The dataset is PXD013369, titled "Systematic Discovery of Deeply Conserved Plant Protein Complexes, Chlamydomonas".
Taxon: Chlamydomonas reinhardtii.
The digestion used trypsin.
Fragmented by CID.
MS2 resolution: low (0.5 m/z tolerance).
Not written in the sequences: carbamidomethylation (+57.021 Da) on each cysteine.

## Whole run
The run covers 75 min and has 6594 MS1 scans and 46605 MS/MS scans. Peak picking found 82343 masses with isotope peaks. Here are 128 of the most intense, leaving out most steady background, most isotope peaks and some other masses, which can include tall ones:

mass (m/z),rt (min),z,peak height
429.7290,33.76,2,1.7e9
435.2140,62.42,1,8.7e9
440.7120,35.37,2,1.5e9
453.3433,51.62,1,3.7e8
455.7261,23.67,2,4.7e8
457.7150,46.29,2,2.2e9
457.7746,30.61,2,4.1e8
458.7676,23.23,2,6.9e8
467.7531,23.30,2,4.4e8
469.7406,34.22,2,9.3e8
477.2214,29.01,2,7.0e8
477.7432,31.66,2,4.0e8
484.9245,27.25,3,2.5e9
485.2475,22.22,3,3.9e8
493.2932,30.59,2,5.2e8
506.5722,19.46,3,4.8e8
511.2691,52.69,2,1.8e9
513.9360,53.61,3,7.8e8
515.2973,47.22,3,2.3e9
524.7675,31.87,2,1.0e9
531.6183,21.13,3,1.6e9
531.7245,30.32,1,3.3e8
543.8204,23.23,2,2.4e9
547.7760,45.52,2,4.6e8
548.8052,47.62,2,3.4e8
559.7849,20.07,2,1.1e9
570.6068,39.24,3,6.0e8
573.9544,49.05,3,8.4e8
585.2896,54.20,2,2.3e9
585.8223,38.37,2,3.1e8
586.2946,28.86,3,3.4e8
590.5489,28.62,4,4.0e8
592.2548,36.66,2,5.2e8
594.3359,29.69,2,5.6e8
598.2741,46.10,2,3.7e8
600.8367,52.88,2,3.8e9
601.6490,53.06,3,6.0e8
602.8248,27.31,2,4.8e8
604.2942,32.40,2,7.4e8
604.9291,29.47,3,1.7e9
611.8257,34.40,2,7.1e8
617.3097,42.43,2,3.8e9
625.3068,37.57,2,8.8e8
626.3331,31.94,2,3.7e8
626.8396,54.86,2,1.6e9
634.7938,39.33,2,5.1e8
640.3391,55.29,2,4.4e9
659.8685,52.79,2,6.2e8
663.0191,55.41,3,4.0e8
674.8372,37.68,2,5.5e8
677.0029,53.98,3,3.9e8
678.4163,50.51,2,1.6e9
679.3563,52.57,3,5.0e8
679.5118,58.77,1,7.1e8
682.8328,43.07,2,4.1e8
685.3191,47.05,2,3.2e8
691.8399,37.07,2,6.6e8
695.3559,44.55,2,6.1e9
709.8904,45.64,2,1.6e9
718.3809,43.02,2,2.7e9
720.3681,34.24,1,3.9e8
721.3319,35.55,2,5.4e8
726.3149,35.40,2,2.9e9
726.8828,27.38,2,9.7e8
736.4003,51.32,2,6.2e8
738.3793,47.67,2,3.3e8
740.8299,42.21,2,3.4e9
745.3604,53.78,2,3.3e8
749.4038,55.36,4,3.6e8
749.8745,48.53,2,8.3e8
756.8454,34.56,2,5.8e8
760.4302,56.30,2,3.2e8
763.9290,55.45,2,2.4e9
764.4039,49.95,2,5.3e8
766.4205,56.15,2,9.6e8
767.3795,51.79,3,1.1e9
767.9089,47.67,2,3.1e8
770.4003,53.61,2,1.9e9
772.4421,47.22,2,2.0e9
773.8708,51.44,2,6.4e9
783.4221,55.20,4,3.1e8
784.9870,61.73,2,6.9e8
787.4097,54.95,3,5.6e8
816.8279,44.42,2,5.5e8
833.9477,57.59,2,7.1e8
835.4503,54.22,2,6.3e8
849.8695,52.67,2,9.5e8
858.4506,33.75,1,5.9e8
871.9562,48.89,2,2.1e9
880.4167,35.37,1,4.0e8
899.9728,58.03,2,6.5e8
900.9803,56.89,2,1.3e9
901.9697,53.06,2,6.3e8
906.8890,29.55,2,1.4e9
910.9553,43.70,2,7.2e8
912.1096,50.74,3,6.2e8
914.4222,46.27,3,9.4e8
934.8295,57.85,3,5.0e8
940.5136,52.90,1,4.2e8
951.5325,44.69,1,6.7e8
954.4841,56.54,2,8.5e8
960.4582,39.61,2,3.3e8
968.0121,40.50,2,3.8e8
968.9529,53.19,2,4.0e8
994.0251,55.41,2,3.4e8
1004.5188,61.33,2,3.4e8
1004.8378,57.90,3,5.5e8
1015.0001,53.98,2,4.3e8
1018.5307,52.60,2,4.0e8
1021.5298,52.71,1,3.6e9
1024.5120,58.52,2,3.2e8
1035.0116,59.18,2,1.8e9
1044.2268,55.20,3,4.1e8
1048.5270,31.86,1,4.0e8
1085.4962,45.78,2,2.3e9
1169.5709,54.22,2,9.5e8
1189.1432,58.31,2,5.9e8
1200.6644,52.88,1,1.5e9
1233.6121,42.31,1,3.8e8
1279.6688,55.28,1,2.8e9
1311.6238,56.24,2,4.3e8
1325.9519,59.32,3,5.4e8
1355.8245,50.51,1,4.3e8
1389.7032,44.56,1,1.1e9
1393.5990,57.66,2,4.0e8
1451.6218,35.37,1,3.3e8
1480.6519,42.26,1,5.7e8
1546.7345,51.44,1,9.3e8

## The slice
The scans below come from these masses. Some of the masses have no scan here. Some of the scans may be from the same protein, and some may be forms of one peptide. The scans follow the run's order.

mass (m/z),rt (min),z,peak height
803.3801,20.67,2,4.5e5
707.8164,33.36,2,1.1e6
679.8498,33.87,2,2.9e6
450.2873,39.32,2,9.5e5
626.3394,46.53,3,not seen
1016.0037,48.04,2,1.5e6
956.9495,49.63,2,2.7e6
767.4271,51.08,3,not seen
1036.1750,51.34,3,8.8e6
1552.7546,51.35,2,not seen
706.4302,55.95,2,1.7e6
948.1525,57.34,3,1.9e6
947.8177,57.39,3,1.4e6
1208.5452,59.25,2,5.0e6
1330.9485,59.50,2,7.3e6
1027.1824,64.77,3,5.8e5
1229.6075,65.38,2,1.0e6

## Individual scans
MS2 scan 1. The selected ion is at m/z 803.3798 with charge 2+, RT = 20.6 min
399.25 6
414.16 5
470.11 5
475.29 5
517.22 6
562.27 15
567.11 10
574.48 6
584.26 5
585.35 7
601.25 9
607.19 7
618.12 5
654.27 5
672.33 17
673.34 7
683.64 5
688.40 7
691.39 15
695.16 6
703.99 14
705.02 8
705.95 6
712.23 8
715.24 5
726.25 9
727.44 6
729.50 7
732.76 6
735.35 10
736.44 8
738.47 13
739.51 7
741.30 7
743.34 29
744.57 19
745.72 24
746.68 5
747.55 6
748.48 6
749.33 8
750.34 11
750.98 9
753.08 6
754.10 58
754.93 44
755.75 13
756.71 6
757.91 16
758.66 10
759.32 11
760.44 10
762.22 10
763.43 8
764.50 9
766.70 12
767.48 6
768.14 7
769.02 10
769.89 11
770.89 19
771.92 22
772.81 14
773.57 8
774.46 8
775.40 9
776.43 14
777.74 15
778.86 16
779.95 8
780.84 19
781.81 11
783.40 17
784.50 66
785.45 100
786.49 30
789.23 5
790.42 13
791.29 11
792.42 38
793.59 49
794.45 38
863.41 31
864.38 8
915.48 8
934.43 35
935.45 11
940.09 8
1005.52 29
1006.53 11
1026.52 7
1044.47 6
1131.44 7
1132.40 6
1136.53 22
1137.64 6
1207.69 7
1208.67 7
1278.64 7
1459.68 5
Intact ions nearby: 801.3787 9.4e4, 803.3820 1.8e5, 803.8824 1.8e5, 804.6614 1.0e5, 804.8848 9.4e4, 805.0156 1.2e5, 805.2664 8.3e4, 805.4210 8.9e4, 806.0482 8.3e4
What each peak is: y4 (475.29), y5 (562.27), y6 (691.39), y7 (792.42), y8 (863.41), y9 (934.43), y10 (1005.52), y11 (1136.53), y12 (1207.69), y13 (1278.64), y14(2+) (703.99), b4 (399.25), b5 (470.11), b6 (601.25), b7 (672.33), b8 (743.34), b10 (915.48), b11 (1044.47), b12 (1131.44), b15 (1459.68), y7-17 (775.40), b6-17 (584.26), b7-18 (654.27), b8-17 (726.25), b11-18 (1026.52), y8+i (864.38), y9+i (935.45), y10+i (1006.53), b12+i (1132.40), y11+i (1137.64)
ID: AQQAAMAAATESEQAK
Reliability: confident
Also possible: none close
Source protein: Kinesin-like protein (CHLRE_03g145107v5, A0A2K3DV85)

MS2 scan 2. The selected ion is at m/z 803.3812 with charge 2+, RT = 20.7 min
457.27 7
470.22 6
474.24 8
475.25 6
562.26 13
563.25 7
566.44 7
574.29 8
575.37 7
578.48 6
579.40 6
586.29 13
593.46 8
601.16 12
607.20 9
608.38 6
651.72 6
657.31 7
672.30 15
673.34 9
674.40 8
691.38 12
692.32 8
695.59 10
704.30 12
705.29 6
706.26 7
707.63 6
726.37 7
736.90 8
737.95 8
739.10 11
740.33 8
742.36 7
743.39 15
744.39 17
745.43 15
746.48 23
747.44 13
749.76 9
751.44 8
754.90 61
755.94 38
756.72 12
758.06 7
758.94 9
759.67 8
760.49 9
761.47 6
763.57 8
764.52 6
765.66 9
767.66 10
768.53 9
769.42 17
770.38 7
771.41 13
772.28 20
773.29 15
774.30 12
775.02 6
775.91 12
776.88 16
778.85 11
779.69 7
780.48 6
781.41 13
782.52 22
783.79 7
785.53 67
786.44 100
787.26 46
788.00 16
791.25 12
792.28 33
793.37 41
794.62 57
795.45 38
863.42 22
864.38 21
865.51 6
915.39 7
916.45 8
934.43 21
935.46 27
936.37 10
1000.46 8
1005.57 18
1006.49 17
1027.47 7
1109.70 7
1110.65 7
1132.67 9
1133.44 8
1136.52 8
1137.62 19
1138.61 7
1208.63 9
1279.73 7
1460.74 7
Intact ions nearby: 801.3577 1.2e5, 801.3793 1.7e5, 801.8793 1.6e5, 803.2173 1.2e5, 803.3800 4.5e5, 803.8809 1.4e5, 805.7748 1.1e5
The same precursor as scan 1 and at about the same time. The peaks in common include scan 1's y4, y5, y6, y7, y8, y9, y10 and y11.
What each peak is: y4 (475.25), y5 (562.26), y6 (691.38), y7 (792.28), y8 (863.42), y9 (934.43), y10 (1005.57), y11 (1136.52), b5 (470.22), b6 (601.16), b7 (672.30), b8 (743.39), b10 (915.39), y4-18 (457.27), y9-18 (916.45), b8-17 (726.37), b11-17 (1027.47), p-18(2+) (794.62)
ID: AQQAAMAAATESEQAK
Reliability: confident
Also possible: none close
Source protein: Kinesin-like protein (CHLRE_03g145107v5, A0A2K3DV85)

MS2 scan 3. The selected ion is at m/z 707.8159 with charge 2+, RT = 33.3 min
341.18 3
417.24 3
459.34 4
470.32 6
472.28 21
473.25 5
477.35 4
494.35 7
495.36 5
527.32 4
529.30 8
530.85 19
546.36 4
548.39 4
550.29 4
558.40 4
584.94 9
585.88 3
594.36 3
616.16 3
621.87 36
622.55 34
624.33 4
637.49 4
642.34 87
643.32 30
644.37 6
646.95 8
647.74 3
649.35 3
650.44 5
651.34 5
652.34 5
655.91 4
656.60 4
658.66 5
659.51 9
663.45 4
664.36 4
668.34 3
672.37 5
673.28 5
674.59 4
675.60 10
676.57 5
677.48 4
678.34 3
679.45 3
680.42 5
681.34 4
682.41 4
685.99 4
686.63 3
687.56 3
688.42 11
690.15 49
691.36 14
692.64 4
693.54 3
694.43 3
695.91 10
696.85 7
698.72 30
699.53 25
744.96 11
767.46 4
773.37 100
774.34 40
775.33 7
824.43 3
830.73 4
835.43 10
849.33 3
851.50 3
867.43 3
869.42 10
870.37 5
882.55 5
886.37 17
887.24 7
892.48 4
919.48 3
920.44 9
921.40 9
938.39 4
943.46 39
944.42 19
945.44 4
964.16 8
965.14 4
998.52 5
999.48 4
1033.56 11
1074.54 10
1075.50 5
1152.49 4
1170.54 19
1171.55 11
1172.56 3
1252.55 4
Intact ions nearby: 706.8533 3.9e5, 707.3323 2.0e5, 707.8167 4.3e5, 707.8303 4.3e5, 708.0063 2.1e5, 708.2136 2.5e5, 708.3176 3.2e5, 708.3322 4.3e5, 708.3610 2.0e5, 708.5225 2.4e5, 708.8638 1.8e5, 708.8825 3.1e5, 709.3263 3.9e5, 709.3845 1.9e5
What each peak is: y7 (773.37), y8 (886.37), y9 (943.46), y10 (1074.54), y12(2+) (621.87), b4 (341.18), b6 (529.30), b7 (642.34), y8-17 (869.42), b7-18 (624.33), p-18(2+) (698.72), b7+i (643.32), y7+i (774.34), y8-17+i (870.37), y8+i (887.24), y9+i (944.42), y10+i (1075.50)
ID: GDPAMGLPADDEAR
Reliability: confident
Also possible: none close
Source protein: Alanine--tRNA ligase (CHLRE_02g143200v5, A0A2K3E3Y9)

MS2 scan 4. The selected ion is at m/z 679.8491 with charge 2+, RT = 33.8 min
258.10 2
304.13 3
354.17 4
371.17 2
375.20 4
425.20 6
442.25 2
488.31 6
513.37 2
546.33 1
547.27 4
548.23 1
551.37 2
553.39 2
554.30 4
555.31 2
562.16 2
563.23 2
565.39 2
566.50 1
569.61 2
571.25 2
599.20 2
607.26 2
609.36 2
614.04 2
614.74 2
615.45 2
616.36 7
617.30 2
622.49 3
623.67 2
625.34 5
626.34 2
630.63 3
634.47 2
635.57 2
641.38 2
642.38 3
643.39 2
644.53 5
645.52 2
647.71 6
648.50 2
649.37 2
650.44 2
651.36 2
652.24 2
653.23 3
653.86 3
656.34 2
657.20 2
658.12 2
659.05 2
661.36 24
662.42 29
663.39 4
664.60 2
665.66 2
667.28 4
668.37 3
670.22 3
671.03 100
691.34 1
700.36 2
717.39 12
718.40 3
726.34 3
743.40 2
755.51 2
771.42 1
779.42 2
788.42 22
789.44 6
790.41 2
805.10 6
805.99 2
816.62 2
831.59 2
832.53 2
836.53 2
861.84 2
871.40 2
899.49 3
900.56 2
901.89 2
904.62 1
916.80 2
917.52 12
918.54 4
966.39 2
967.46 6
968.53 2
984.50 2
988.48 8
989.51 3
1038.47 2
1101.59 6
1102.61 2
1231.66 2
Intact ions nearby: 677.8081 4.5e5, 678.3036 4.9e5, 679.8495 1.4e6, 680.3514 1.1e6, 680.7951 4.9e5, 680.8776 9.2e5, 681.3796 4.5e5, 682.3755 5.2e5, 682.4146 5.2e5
What each peak is: y2 (304.13), y3 (375.20), y4 (488.31), y5 (616.36), y6 (717.39), y7 (788.42), y8 (917.52), y9 (988.48), y10 (1101.59), y10(2+) (551.37), b3 (371.17), b5 (571.25), b6 (642.38), y8-18 (899.49), b3-17 (354.17), b4-17 (425.20), b5-18 (553.39), b5-17 (554.30), b6-17 (625.34), b7-17 (726.34), b9-17 (967.46), p-18(2+) (671.03), b5-17+i (555.31), y5+i (617.30), b6-17+i (626.34), y6+i (718.40), y7+i (789.44), y8-18+i (900.56), y8+i (918.54), b9-17+i (968.53), y9+i (989.51), y10+i (1102.61)
ID: QELAEATQLAER
Reliability: confident
Also possible: none close
Source protein: Uncharacterized protein (CHLRE_12g510034v5, A0A2K3D2L9)

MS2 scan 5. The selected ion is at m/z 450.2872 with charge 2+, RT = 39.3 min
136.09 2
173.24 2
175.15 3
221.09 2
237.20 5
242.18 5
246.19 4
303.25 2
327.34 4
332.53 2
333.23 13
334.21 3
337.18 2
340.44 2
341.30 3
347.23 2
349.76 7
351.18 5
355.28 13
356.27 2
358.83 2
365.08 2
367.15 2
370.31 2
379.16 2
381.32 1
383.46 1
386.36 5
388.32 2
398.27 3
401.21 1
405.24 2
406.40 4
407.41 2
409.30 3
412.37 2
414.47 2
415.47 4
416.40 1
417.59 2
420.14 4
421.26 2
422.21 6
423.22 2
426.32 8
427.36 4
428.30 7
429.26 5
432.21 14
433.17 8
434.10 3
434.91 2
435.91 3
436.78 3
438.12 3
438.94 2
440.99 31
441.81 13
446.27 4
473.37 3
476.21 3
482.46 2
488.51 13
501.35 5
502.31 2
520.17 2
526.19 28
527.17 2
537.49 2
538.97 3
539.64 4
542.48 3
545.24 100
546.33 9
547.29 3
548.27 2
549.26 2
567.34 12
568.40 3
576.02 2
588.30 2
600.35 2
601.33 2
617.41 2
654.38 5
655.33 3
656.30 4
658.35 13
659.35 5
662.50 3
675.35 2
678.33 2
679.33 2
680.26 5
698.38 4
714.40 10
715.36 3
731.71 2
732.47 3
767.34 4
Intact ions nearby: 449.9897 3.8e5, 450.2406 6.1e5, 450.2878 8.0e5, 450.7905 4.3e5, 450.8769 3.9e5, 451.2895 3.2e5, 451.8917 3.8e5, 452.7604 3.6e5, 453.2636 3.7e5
What each peak is: y1 (175.15), y2 (246.19), y3 (333.23), y4 (446.27), y5 (545.24), y6 (658.35), b3 (242.18), b4 (355.28), b6 (567.34), b7 (654.38), b4-18 (337.18), p-18(2+) (440.99), b4+i (356.27), y5+i (546.33), b6+i (568.40), y6+i (659.35)
ID: AGILVLSAR
Reliability: confident
Also possible: none close
Source protein: PDZ domain-containing protein (CHLRE_02g088400v5, A0A2K3E132)

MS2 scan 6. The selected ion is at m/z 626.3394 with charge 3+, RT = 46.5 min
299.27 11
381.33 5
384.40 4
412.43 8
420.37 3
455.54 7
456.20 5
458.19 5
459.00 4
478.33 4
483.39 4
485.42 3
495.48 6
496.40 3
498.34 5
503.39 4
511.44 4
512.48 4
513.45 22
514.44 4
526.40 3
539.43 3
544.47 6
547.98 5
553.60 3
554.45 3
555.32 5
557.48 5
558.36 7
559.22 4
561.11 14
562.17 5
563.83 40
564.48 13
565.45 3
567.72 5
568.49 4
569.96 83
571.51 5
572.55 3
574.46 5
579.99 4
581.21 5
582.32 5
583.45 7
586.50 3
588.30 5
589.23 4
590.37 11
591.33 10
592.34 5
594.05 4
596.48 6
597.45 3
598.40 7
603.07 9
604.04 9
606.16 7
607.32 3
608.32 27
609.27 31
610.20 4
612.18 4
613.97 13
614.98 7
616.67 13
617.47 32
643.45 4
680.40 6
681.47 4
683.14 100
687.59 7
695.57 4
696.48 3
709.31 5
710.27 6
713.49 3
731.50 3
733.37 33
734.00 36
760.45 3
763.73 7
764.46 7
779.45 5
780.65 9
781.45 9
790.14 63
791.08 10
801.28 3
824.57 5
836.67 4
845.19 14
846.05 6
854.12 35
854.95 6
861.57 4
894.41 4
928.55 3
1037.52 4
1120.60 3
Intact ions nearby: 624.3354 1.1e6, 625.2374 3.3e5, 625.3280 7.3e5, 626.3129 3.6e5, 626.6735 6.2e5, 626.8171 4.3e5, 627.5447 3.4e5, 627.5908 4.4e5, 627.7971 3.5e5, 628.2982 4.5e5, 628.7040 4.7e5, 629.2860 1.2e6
What each peak is: y12(2+) (683.14), y13(2+) (733.37), y14(2+) (790.14), y15(2+) (854.12), y15(3+) (569.96), y16(3+) (603.07), b3 (299.27), b4 (412.43), b5 (513.45), y15-18(2+) (845.19), b5+i (514.44)
ID: AVQLTPQWADAHVTLAR
Reliability: probable
Also possible: none close
Source protein: Uncharacterized protein (CHLRE_12g510034v5, A0A2K3D2L9)

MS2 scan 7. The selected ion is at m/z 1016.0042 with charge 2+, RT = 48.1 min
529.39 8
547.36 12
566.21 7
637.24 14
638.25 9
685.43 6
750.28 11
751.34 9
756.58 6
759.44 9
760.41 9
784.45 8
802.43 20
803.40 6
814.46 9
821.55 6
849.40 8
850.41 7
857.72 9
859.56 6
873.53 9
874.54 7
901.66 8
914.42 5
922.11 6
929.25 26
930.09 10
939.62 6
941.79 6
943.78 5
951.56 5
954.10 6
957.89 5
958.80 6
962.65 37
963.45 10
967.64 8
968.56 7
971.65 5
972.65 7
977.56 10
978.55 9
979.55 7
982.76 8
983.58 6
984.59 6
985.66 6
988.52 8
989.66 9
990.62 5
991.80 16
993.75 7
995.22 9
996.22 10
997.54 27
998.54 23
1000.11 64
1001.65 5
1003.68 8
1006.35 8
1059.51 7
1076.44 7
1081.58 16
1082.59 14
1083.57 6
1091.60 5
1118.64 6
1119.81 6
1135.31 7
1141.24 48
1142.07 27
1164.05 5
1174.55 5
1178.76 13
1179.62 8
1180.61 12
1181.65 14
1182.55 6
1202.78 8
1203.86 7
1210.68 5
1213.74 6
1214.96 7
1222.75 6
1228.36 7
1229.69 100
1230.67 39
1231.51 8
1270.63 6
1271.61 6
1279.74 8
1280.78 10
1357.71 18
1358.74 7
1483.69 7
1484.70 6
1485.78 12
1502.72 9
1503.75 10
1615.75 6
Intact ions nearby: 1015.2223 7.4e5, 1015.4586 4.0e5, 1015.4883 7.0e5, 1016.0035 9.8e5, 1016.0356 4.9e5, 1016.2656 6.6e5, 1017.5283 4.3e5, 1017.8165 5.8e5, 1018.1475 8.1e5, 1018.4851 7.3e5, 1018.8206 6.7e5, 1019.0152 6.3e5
What each peak is: y5 (529.39), y7 (685.43), y8 (756.58), y10 (972.65), y12 (1229.69), y13 (1357.71), y14 (1485.78), y16(2+) (859.56), b7 (802.43), b9 (1059.51), b14 (1502.72), b15 (1615.75), b7-18 (784.45), b7+i (803.40), y12+i (1230.67), y13+i (1358.74), b14+i (1503.75)
ID: ALETMQQPCTDAGVLAAVR
Reliability: confident
Also possible: none close
Source protein: Uncharacterized protein (CHLRE_12g510034v5, A0A2K3D2L9)

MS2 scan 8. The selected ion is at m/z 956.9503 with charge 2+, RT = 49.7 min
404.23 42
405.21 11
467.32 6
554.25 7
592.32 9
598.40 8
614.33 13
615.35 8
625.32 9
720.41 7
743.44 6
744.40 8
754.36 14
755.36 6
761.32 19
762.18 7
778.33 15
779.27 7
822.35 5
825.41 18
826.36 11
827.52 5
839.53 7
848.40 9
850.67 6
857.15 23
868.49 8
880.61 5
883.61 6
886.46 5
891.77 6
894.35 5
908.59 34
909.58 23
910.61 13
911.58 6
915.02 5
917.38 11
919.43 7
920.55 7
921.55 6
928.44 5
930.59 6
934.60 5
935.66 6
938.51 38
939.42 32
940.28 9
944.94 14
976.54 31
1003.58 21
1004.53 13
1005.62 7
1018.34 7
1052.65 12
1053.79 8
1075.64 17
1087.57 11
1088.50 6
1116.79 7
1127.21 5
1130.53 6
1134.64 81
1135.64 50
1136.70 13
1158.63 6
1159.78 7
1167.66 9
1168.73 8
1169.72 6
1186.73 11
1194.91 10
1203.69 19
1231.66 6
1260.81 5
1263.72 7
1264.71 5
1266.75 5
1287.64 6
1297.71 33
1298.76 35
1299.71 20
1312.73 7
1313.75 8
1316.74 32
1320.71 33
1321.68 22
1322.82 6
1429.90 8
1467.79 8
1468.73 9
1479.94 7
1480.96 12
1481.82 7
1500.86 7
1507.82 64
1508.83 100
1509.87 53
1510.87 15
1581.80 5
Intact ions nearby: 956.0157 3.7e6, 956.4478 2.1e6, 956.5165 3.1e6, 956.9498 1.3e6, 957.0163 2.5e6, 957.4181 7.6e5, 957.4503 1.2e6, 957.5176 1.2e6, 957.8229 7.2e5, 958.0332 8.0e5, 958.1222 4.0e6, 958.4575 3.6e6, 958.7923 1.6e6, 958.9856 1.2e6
What each peak is: y3 (467.32), y4 (554.25), y5 (625.32), y6 (754.36), y7 (825.41), y8 (938.51), y10 (1134.64), y11 (1263.72), y12 (1320.71), y13 (1467.79), y14 (1581.80), y15(2+) (857.15), b5 (592.32), b7 (778.33), b10 (1087.57), b11 (1158.63), b12 (1287.64), b7-17 (761.32), y6+i (755.36), b7-17+i (762.18), b7+i (779.27), y7+i (826.36), b10+i (1088.50), y10+i (1135.64), y11+i (1264.71), y12+i (1321.68), y13+i (1468.73)
ID: AQMNFGEPVLAEASYER via the M+1 peak
Reliability: confident
Also possible: none close
Source protein: Uncharacterized protein (CHLRE_12g510034v5, A0A2K3D2L9)

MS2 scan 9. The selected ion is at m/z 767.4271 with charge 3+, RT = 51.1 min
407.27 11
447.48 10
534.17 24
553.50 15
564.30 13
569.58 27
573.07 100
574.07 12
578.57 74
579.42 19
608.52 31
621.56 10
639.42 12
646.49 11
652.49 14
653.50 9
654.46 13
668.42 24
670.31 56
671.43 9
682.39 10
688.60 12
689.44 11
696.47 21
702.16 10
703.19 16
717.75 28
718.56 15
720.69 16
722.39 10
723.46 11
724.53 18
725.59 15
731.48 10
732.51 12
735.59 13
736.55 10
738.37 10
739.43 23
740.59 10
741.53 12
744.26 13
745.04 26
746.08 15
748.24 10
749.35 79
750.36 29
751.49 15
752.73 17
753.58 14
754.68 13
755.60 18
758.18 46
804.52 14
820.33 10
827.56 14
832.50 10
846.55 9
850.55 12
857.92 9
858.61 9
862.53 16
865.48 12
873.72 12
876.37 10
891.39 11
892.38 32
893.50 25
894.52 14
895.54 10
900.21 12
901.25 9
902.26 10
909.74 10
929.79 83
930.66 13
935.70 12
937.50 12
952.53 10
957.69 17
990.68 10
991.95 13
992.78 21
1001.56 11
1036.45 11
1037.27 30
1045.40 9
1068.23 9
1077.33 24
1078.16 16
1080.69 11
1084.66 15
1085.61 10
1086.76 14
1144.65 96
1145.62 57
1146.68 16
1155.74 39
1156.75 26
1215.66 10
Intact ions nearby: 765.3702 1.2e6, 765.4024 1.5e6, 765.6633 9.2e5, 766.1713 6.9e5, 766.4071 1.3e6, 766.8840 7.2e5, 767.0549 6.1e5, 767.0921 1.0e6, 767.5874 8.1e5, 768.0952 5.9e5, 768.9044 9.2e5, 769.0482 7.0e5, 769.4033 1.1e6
What each peak is: y8 (804.52), y11 (1144.65), y11(2+) (573.07), y12 (1215.66), y12(2+) (608.52), b8 (850.55), b9 (937.50), b10 (1084.66), b11 (1155.74), b11(2+) (578.57), b17(2+) (900.21), b18(2+) (935.70), b21(2+) (1077.33), b10+i (1085.61), y11+i (1145.62), b11+i (1156.75)
ID: VTRPILGISFAPDQSSEALGIK via the M+1 peak
Reliability: likely
Also possible: none close
Source protein: PDZ domain-containing protein (CHLRE_02g088400v5, A0A2K3E132), if the peptide is right

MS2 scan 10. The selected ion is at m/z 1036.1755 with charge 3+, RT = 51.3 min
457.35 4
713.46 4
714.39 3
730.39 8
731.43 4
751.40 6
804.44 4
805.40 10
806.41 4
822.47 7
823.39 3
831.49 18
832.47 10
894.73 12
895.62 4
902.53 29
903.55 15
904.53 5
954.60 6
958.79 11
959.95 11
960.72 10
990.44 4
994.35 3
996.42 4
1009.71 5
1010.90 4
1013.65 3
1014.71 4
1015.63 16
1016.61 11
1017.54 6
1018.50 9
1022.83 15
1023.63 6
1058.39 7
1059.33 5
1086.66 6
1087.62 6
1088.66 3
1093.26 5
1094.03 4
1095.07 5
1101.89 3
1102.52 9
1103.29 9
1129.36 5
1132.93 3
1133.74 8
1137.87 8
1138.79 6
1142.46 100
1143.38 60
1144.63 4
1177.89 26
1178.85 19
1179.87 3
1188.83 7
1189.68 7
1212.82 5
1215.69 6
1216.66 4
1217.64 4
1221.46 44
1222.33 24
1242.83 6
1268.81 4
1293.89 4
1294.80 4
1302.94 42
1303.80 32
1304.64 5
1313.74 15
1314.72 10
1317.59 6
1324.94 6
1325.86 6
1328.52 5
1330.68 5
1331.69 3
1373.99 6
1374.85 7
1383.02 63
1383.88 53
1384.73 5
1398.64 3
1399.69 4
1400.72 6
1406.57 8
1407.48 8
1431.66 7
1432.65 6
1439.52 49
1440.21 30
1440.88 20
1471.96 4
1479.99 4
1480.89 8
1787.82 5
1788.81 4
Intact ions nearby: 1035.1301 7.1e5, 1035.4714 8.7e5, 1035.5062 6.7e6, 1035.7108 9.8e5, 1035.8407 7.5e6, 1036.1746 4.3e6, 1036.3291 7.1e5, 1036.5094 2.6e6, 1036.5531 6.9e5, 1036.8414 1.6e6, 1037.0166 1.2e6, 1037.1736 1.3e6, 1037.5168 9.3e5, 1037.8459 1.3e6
What each peak is: y3 (457.35), y5 (730.39), y6 (831.49), y7 (902.53), y8 (1015.63), y9 (1086.66), y10 (1215.69), y11 (1330.68), y12 (1431.66), y16 (1787.82), y16(2+) (894.73), y17(2+) (958.79), y19(2+) (1022.83), y22(2+) (1142.46), y23(2+) (1177.89), y24(2+) (1221.46), y25(2+) (1302.94), y26(2+) (1383.02), y27(2+) (1439.52), b7 (822.47), b9 (990.44), b13 (1317.59), b22(2+) (1102.52), b23(2+) (1137.87), b26(2+) (1324.94), b27(2+) (1406.57), b28(2+) (1479.99), y11-17 (1313.74), b7-18 (804.44), b7-17 (805.40), y5+i (731.43), b7-17+i (806.41), b7+i (823.39), y6+i (832.47), y7+i (903.55), y8+i (1016.61), y10+i (1216.66), y11-17+i (1314.72), y11+i (1331.69), y12+i (1432.65), y16+i (1788.81)
ID: NILCYSAPAAGAKPSTATDEAIATCLYFK via the M+2 peak
Reliability: confident
Also possible: none close
Source protein: Uncharacterized protein (CHLRE_01g028850v5, A8HQC6)

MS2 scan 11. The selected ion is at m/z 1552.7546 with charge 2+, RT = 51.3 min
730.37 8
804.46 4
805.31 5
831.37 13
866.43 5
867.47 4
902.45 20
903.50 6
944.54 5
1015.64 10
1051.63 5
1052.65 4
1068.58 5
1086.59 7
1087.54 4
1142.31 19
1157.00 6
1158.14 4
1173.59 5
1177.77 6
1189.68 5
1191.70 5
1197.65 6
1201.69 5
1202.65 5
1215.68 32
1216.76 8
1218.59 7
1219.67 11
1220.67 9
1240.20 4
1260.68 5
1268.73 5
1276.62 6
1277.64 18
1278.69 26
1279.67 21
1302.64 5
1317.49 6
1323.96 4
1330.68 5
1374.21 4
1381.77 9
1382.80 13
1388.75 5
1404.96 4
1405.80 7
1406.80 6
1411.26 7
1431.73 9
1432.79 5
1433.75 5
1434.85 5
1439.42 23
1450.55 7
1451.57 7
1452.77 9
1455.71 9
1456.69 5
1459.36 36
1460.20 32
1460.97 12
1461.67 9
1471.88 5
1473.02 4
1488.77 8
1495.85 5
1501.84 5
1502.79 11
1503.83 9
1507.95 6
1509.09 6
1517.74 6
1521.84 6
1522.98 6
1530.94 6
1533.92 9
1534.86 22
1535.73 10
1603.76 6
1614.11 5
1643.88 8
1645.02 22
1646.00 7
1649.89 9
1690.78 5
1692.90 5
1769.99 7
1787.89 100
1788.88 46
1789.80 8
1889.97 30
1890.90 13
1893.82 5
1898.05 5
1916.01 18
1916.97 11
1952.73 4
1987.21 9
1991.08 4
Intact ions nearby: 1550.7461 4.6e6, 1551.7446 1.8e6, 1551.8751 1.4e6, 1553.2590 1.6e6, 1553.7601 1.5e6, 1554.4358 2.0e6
What each peak is: y5 (730.37), y6 (831.37), y8 (1015.64), y9 (1086.59), y10 (1215.68), y11 (1330.68), y12 (1431.73), y13 (1502.79), y14 (1603.76), y15 (1690.78), y16 (1787.89), y17 (1916.01), y18 (1987.21), y22(2+) (1142.31), y23(2+) (1177.77), y26(2+) (1382.80), y27(2+) (1439.42), y28(2+) (1495.85), b12 (1189.68), b15 (1501.84), b19 (1889.97), y9-18 (1068.58), y10-18 (1197.65), y16-18 (1769.99), y17-18 (1898.05), b7-18 (804.46), b8-17 or y7 (902.45), y9+i (1087.54), y10+i (1216.76), y12+i (1432.79), y13+i (1503.83), y16+i (1788.88), b19+i (1890.90), y17+i (1916.97)
ID: NILCYSAPAAGAKPSTATDEAIATCLYFK
Reliability: confident
Also possible: none close
Source protein: Uncharacterized protein (CHLRE_01g028850v5, A8HQC6)

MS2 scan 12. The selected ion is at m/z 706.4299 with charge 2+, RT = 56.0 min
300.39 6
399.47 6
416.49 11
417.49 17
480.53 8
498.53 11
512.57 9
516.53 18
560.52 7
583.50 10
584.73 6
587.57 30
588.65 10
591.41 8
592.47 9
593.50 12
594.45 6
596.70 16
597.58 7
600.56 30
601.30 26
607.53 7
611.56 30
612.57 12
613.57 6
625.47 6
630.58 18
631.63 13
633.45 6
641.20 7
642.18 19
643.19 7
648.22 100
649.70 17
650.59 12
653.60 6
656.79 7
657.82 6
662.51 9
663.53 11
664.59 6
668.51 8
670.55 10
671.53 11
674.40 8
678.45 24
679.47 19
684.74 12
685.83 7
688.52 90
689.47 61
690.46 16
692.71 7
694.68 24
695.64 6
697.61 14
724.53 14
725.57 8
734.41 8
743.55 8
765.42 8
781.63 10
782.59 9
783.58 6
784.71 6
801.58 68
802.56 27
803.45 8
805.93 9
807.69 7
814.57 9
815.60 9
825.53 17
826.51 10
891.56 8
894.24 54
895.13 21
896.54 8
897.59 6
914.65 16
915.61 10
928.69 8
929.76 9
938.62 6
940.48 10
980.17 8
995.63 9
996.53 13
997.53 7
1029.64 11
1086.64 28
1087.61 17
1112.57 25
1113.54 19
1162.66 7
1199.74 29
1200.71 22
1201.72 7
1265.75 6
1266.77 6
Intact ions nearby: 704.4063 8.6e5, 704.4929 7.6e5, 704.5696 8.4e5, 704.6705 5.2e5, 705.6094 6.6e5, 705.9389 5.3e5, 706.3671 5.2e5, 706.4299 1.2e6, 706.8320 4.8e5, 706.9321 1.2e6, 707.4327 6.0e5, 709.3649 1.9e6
What each peak is: y4 (417.49), y5 (516.53), y6 (587.57), y7 (688.52), y8 (801.58), y9 (914.65), y10 (1029.64), y11 (1086.64), y12 (1199.74), y12(2+) (600.56), b5 (498.53), b6 (611.56), b7 (724.53), b8 (825.53), b9 (896.54), b10 (995.63), b13 (1265.75), y4-18 (399.47), b5-18 (480.53), b6-18 (593.50), b8-18 (807.69), a6 (583.50), p-18(2+) (697.61), y6+i (588.65), b6-18+i (594.45), b6+i (612.57), b7+i (725.57), y8+i (802.56), b8+i (826.51), y9+i (915.61), y11+i (1087.61), y12+i (1200.71)
ID: LVLGDIITAVNGVK
Reliability: confident
Also possible: none close
Source protein: PDZ domain-containing protein (CHLRE_02g088400v5, A0A2K3E132)

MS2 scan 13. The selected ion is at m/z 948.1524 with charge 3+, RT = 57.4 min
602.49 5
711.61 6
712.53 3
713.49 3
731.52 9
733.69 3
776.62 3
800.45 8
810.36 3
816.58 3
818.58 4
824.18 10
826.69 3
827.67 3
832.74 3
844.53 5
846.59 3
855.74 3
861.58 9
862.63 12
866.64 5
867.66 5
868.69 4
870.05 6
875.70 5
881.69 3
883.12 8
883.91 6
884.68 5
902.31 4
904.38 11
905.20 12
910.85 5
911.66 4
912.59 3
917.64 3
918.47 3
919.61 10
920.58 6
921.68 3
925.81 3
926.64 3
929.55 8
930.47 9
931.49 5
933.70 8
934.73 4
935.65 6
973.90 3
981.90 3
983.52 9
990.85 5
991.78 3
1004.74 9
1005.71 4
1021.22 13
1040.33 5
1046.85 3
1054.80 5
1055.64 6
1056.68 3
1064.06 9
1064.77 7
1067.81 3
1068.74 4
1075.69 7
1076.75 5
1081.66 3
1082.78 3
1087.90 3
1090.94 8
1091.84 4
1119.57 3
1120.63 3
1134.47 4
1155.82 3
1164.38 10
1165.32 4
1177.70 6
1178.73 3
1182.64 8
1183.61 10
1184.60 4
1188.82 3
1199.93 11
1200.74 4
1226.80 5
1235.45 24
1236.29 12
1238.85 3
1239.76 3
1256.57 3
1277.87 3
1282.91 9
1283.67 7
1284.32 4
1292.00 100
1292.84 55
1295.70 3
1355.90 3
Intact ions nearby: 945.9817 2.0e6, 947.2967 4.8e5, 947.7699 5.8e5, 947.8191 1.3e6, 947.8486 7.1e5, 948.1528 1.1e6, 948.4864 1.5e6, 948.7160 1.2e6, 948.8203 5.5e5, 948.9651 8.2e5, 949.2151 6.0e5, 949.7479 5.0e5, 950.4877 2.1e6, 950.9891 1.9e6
What each peak is: y8 (862.63), y9 (933.70), y10 (1004.74), y11 (1075.69), y12 (1188.82), b19(2+) (919.61), b23(2+) (1090.94), b24(2+) (1164.38), b25(2+) (1199.93), b26(2+) (1235.45), b27(2+) (1292.00), b28(3+) (904.38), b27-18(2+) (1282.91), y9+i (934.73), y10+i (1005.71), y11+i (1076.75)
ID: ANSAQGQGPNVDKADEALAAAEAFAALKL via the M+1 peak
Reliability: probable
Also possible: AN[+0.9840]SAQGQGPNVDKADEALAAAEAFAALKL [unlikely]
The extra dalton could be deamidation or an isotope peak.
Source protein: Alanine--tRNA ligase (CHLRE_02g143200v5, A0A2K3E3Y9)

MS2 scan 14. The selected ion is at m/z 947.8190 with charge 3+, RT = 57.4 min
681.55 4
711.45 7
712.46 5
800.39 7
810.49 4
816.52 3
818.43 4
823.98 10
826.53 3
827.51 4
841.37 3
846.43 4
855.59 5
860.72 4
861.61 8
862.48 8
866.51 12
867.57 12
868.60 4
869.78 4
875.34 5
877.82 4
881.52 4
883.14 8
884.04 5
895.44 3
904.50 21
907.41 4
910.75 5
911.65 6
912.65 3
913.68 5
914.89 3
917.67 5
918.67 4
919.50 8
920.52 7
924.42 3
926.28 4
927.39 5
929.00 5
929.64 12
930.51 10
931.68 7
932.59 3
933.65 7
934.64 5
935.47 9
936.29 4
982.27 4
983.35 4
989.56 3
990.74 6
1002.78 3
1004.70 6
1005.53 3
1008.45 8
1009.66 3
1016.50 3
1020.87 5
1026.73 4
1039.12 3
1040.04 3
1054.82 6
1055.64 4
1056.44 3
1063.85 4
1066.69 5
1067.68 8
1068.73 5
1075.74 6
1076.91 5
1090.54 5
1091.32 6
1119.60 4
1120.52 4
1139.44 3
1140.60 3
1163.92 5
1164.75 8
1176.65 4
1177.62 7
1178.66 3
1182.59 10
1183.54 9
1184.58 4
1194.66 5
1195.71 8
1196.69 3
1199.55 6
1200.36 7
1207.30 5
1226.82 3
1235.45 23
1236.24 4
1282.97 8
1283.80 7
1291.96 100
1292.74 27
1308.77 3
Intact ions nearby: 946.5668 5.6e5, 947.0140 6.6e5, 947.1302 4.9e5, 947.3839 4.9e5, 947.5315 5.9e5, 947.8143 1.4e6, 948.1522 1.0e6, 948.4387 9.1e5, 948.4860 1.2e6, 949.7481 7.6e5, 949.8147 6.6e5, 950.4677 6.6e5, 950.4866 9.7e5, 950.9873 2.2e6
What each peak is: b12 (1139.44), b26(2+) (1235.45), b27(2+) (1291.96), b28(3+) (904.50), b27-18(2+) or b27-17(2+) (1282.97)
ID: ANSAQGQGPNVDKADEALAAAEAFAALKL
Reliability: likely
Also possible: none close
Source protein: Alanine--tRNA ligase (CHLRE_02g143200v5, A0A2K3E3Y9), if the peptide is right

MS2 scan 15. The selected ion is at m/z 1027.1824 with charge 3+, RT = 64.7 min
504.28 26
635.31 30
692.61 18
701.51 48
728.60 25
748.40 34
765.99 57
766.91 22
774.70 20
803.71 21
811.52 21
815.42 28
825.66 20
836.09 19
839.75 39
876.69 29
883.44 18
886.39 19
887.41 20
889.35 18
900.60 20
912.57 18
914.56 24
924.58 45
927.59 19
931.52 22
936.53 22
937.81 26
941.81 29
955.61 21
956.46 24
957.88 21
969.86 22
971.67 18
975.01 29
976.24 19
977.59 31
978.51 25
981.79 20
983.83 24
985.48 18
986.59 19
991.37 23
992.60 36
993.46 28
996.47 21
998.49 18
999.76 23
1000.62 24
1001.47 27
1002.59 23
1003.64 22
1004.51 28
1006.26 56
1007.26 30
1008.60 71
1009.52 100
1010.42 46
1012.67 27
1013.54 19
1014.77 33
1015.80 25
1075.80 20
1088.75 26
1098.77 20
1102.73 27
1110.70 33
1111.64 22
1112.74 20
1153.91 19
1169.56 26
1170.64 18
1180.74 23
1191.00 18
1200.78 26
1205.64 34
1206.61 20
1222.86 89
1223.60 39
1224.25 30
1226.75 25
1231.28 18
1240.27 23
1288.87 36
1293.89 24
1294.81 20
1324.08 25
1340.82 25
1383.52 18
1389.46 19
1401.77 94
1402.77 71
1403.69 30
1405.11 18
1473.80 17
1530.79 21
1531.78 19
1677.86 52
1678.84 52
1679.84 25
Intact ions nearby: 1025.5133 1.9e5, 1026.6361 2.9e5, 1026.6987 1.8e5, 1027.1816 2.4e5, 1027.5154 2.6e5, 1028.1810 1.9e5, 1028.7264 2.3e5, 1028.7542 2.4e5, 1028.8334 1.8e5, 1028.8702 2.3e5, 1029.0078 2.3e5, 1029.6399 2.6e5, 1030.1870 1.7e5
What each peak is: y4 (504.28), y5 (635.31), y6 (748.40), y8 (977.59), y10 (1205.64), y12 (1401.77), y12(2+) (701.51), y14(2+) (803.71), y16(2+) (927.59), b8 (811.52), b9 (924.58), b10 (1110.70), b13 (1473.80), b14 (1530.79), b14(2+) (765.99), b15 (1677.86), b15(2+) (839.75), b17(2+) (937.81), b22(2+) (1222.86), b13-18(2+) (728.60), b10+i (1111.64), y10+i (1206.61), y12+i (1402.77), b14+i (1531.78), b15+i (1678.84)
ID: IPGPEAFVLWDTFGFPVDLTQLMAEER via the M+1 peak
Reliability: confident
Also possible: none close
Source protein: Alanine--tRNA ligase (CHLRE_02g143200v5, A0A2K3E3Y9)

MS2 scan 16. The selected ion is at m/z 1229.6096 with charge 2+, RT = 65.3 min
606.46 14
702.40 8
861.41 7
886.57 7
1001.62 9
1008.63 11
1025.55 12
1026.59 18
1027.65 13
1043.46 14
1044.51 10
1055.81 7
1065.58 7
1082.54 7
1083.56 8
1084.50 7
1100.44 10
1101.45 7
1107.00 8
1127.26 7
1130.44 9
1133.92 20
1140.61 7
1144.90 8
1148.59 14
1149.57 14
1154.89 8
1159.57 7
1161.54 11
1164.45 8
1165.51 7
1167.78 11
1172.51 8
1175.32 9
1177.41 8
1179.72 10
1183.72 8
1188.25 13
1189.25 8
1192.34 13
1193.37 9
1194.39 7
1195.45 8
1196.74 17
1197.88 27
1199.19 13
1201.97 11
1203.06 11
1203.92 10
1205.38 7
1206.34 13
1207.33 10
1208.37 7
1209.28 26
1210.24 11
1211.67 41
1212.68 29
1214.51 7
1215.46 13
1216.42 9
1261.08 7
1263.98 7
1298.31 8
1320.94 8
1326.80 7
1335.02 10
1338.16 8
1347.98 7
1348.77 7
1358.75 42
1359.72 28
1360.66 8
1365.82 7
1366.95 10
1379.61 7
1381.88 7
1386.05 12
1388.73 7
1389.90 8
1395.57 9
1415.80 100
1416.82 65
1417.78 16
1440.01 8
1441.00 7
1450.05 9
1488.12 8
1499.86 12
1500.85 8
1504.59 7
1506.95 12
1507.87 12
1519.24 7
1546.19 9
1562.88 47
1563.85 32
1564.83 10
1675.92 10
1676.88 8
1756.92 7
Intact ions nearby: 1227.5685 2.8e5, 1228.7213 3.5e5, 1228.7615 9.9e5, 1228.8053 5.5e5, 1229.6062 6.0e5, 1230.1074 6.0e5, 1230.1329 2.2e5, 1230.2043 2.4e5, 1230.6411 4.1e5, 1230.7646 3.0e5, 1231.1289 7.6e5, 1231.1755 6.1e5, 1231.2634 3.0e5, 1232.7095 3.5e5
What each peak is: y7 (702.40), y9 (886.57), y10 (1001.62), y11 (1148.59), y13 (1358.75), y14 (1415.80), y15 (1562.88), y16 (1675.92), b9 (1043.46), b10 (1100.44), b16 (1756.92), b9-18 (1025.55), b10-18 (1082.54), b10-17 (1083.56), b9+i (1044.51), b10-17+i (1084.50), b10+i (1101.45), y13+i (1359.72), y14+i (1416.82), y15+i (1563.85), y16+i (1676.88)
ID: MSNYATDLFGPIFDAIQAVTGAR
Reliability: probable
Also possible: none close
Source protein: Alanine--tRNA ligase (CHLRE_02g143200v5, A0A2K3E3Y9)

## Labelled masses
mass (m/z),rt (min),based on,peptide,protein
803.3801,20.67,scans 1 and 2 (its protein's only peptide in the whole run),AQQAAMAAATESEQAK,Kinesin-like protein (A0A2K3DV85) (rests on one peptide)
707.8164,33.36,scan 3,GDPAMGLPADDEAR,Alanine--tRNA ligase (A0A2K3E3Y9)
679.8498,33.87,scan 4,QELAEATQLAER,Uncharacterized protein (A0A2K3D2L9)
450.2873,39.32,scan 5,AGILVLSAR,PDZ domain-containing protein (A0A2K3E132)
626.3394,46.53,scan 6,AVQLTPQWADAHVTLAR,Uncharacterized protein (A0A2K3D2L9)
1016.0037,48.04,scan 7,ALETMQQPCTDAGVLAAVR,Uncharacterized protein (A0A2K3D2L9)
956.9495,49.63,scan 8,AQMNFGEPVLAEASYER via the M+1 peak,Uncharacterized protein (A0A2K3D2L9)
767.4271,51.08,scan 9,VTRPILGISFAPDQSSEALGIK via the M+1 peak (uncertain),"PDZ domain-containing protein (A0A2K3E132), if the peptide is right"
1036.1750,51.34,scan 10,NILCYSAPAAGAKPSTATDEAIATCLYFK via the M+2 peak,Uncharacterized protein (A8HQC6)
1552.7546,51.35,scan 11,NILCYSAPAAGAKPSTATDEAIATCLYFK,Uncharacterized protein (A8HQC6)
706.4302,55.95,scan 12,LVLGDIITAVNGVK,PDZ domain-containing protein (A0A2K3E132)
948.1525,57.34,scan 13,ANSAQGQGPNVDKADEALAAAEAFAALKL via the M+1 peak,Alanine--tRNA ligase (A0A2K3E3Y9)
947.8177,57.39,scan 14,ANSAQGQGPNVDKADEALAAAEAFAALKL (uncertain),"Alanine--tRNA ligase (A0A2K3E3Y9), if the peptide is right"
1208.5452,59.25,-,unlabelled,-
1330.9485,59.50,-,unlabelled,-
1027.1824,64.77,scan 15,IPGPEAFVLWDTFGFPVDLTQLMAEER via the M+1 peak,Alanine--tRNA ligase (A0A2K3E3Y9)
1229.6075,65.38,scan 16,MSNYATDLFGPIFDAIQAVTGAR,Alanine--tRNA ligase (A0A2K3E3Y9)

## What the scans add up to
- Scans 3, 13, 15 and 16: 4 peptides of Alanine--tRNA ligase (CHLRE_02g143200v5, A0A2K3E3Y9). These scans cover residues 357-370, 471-493, 621-647 and 1136-1164 of its 1164 residues. Scan 14 may belong here too.
- Scans 4, 6, 7 and 8: 4 peptides of Uncharacterized protein (CHLRE_12g510034v5, A0A2K3D2L9). These scans cover residues 79-143 of its 237 residues.
- Scans 5 and 12: 2 peptides of PDZ domain-containing protein (CHLRE_02g088400v5, A0A2K3E132). These scans cover residues 339-347 and 368-381 of its 432 residues. Scan 9 may belong here too.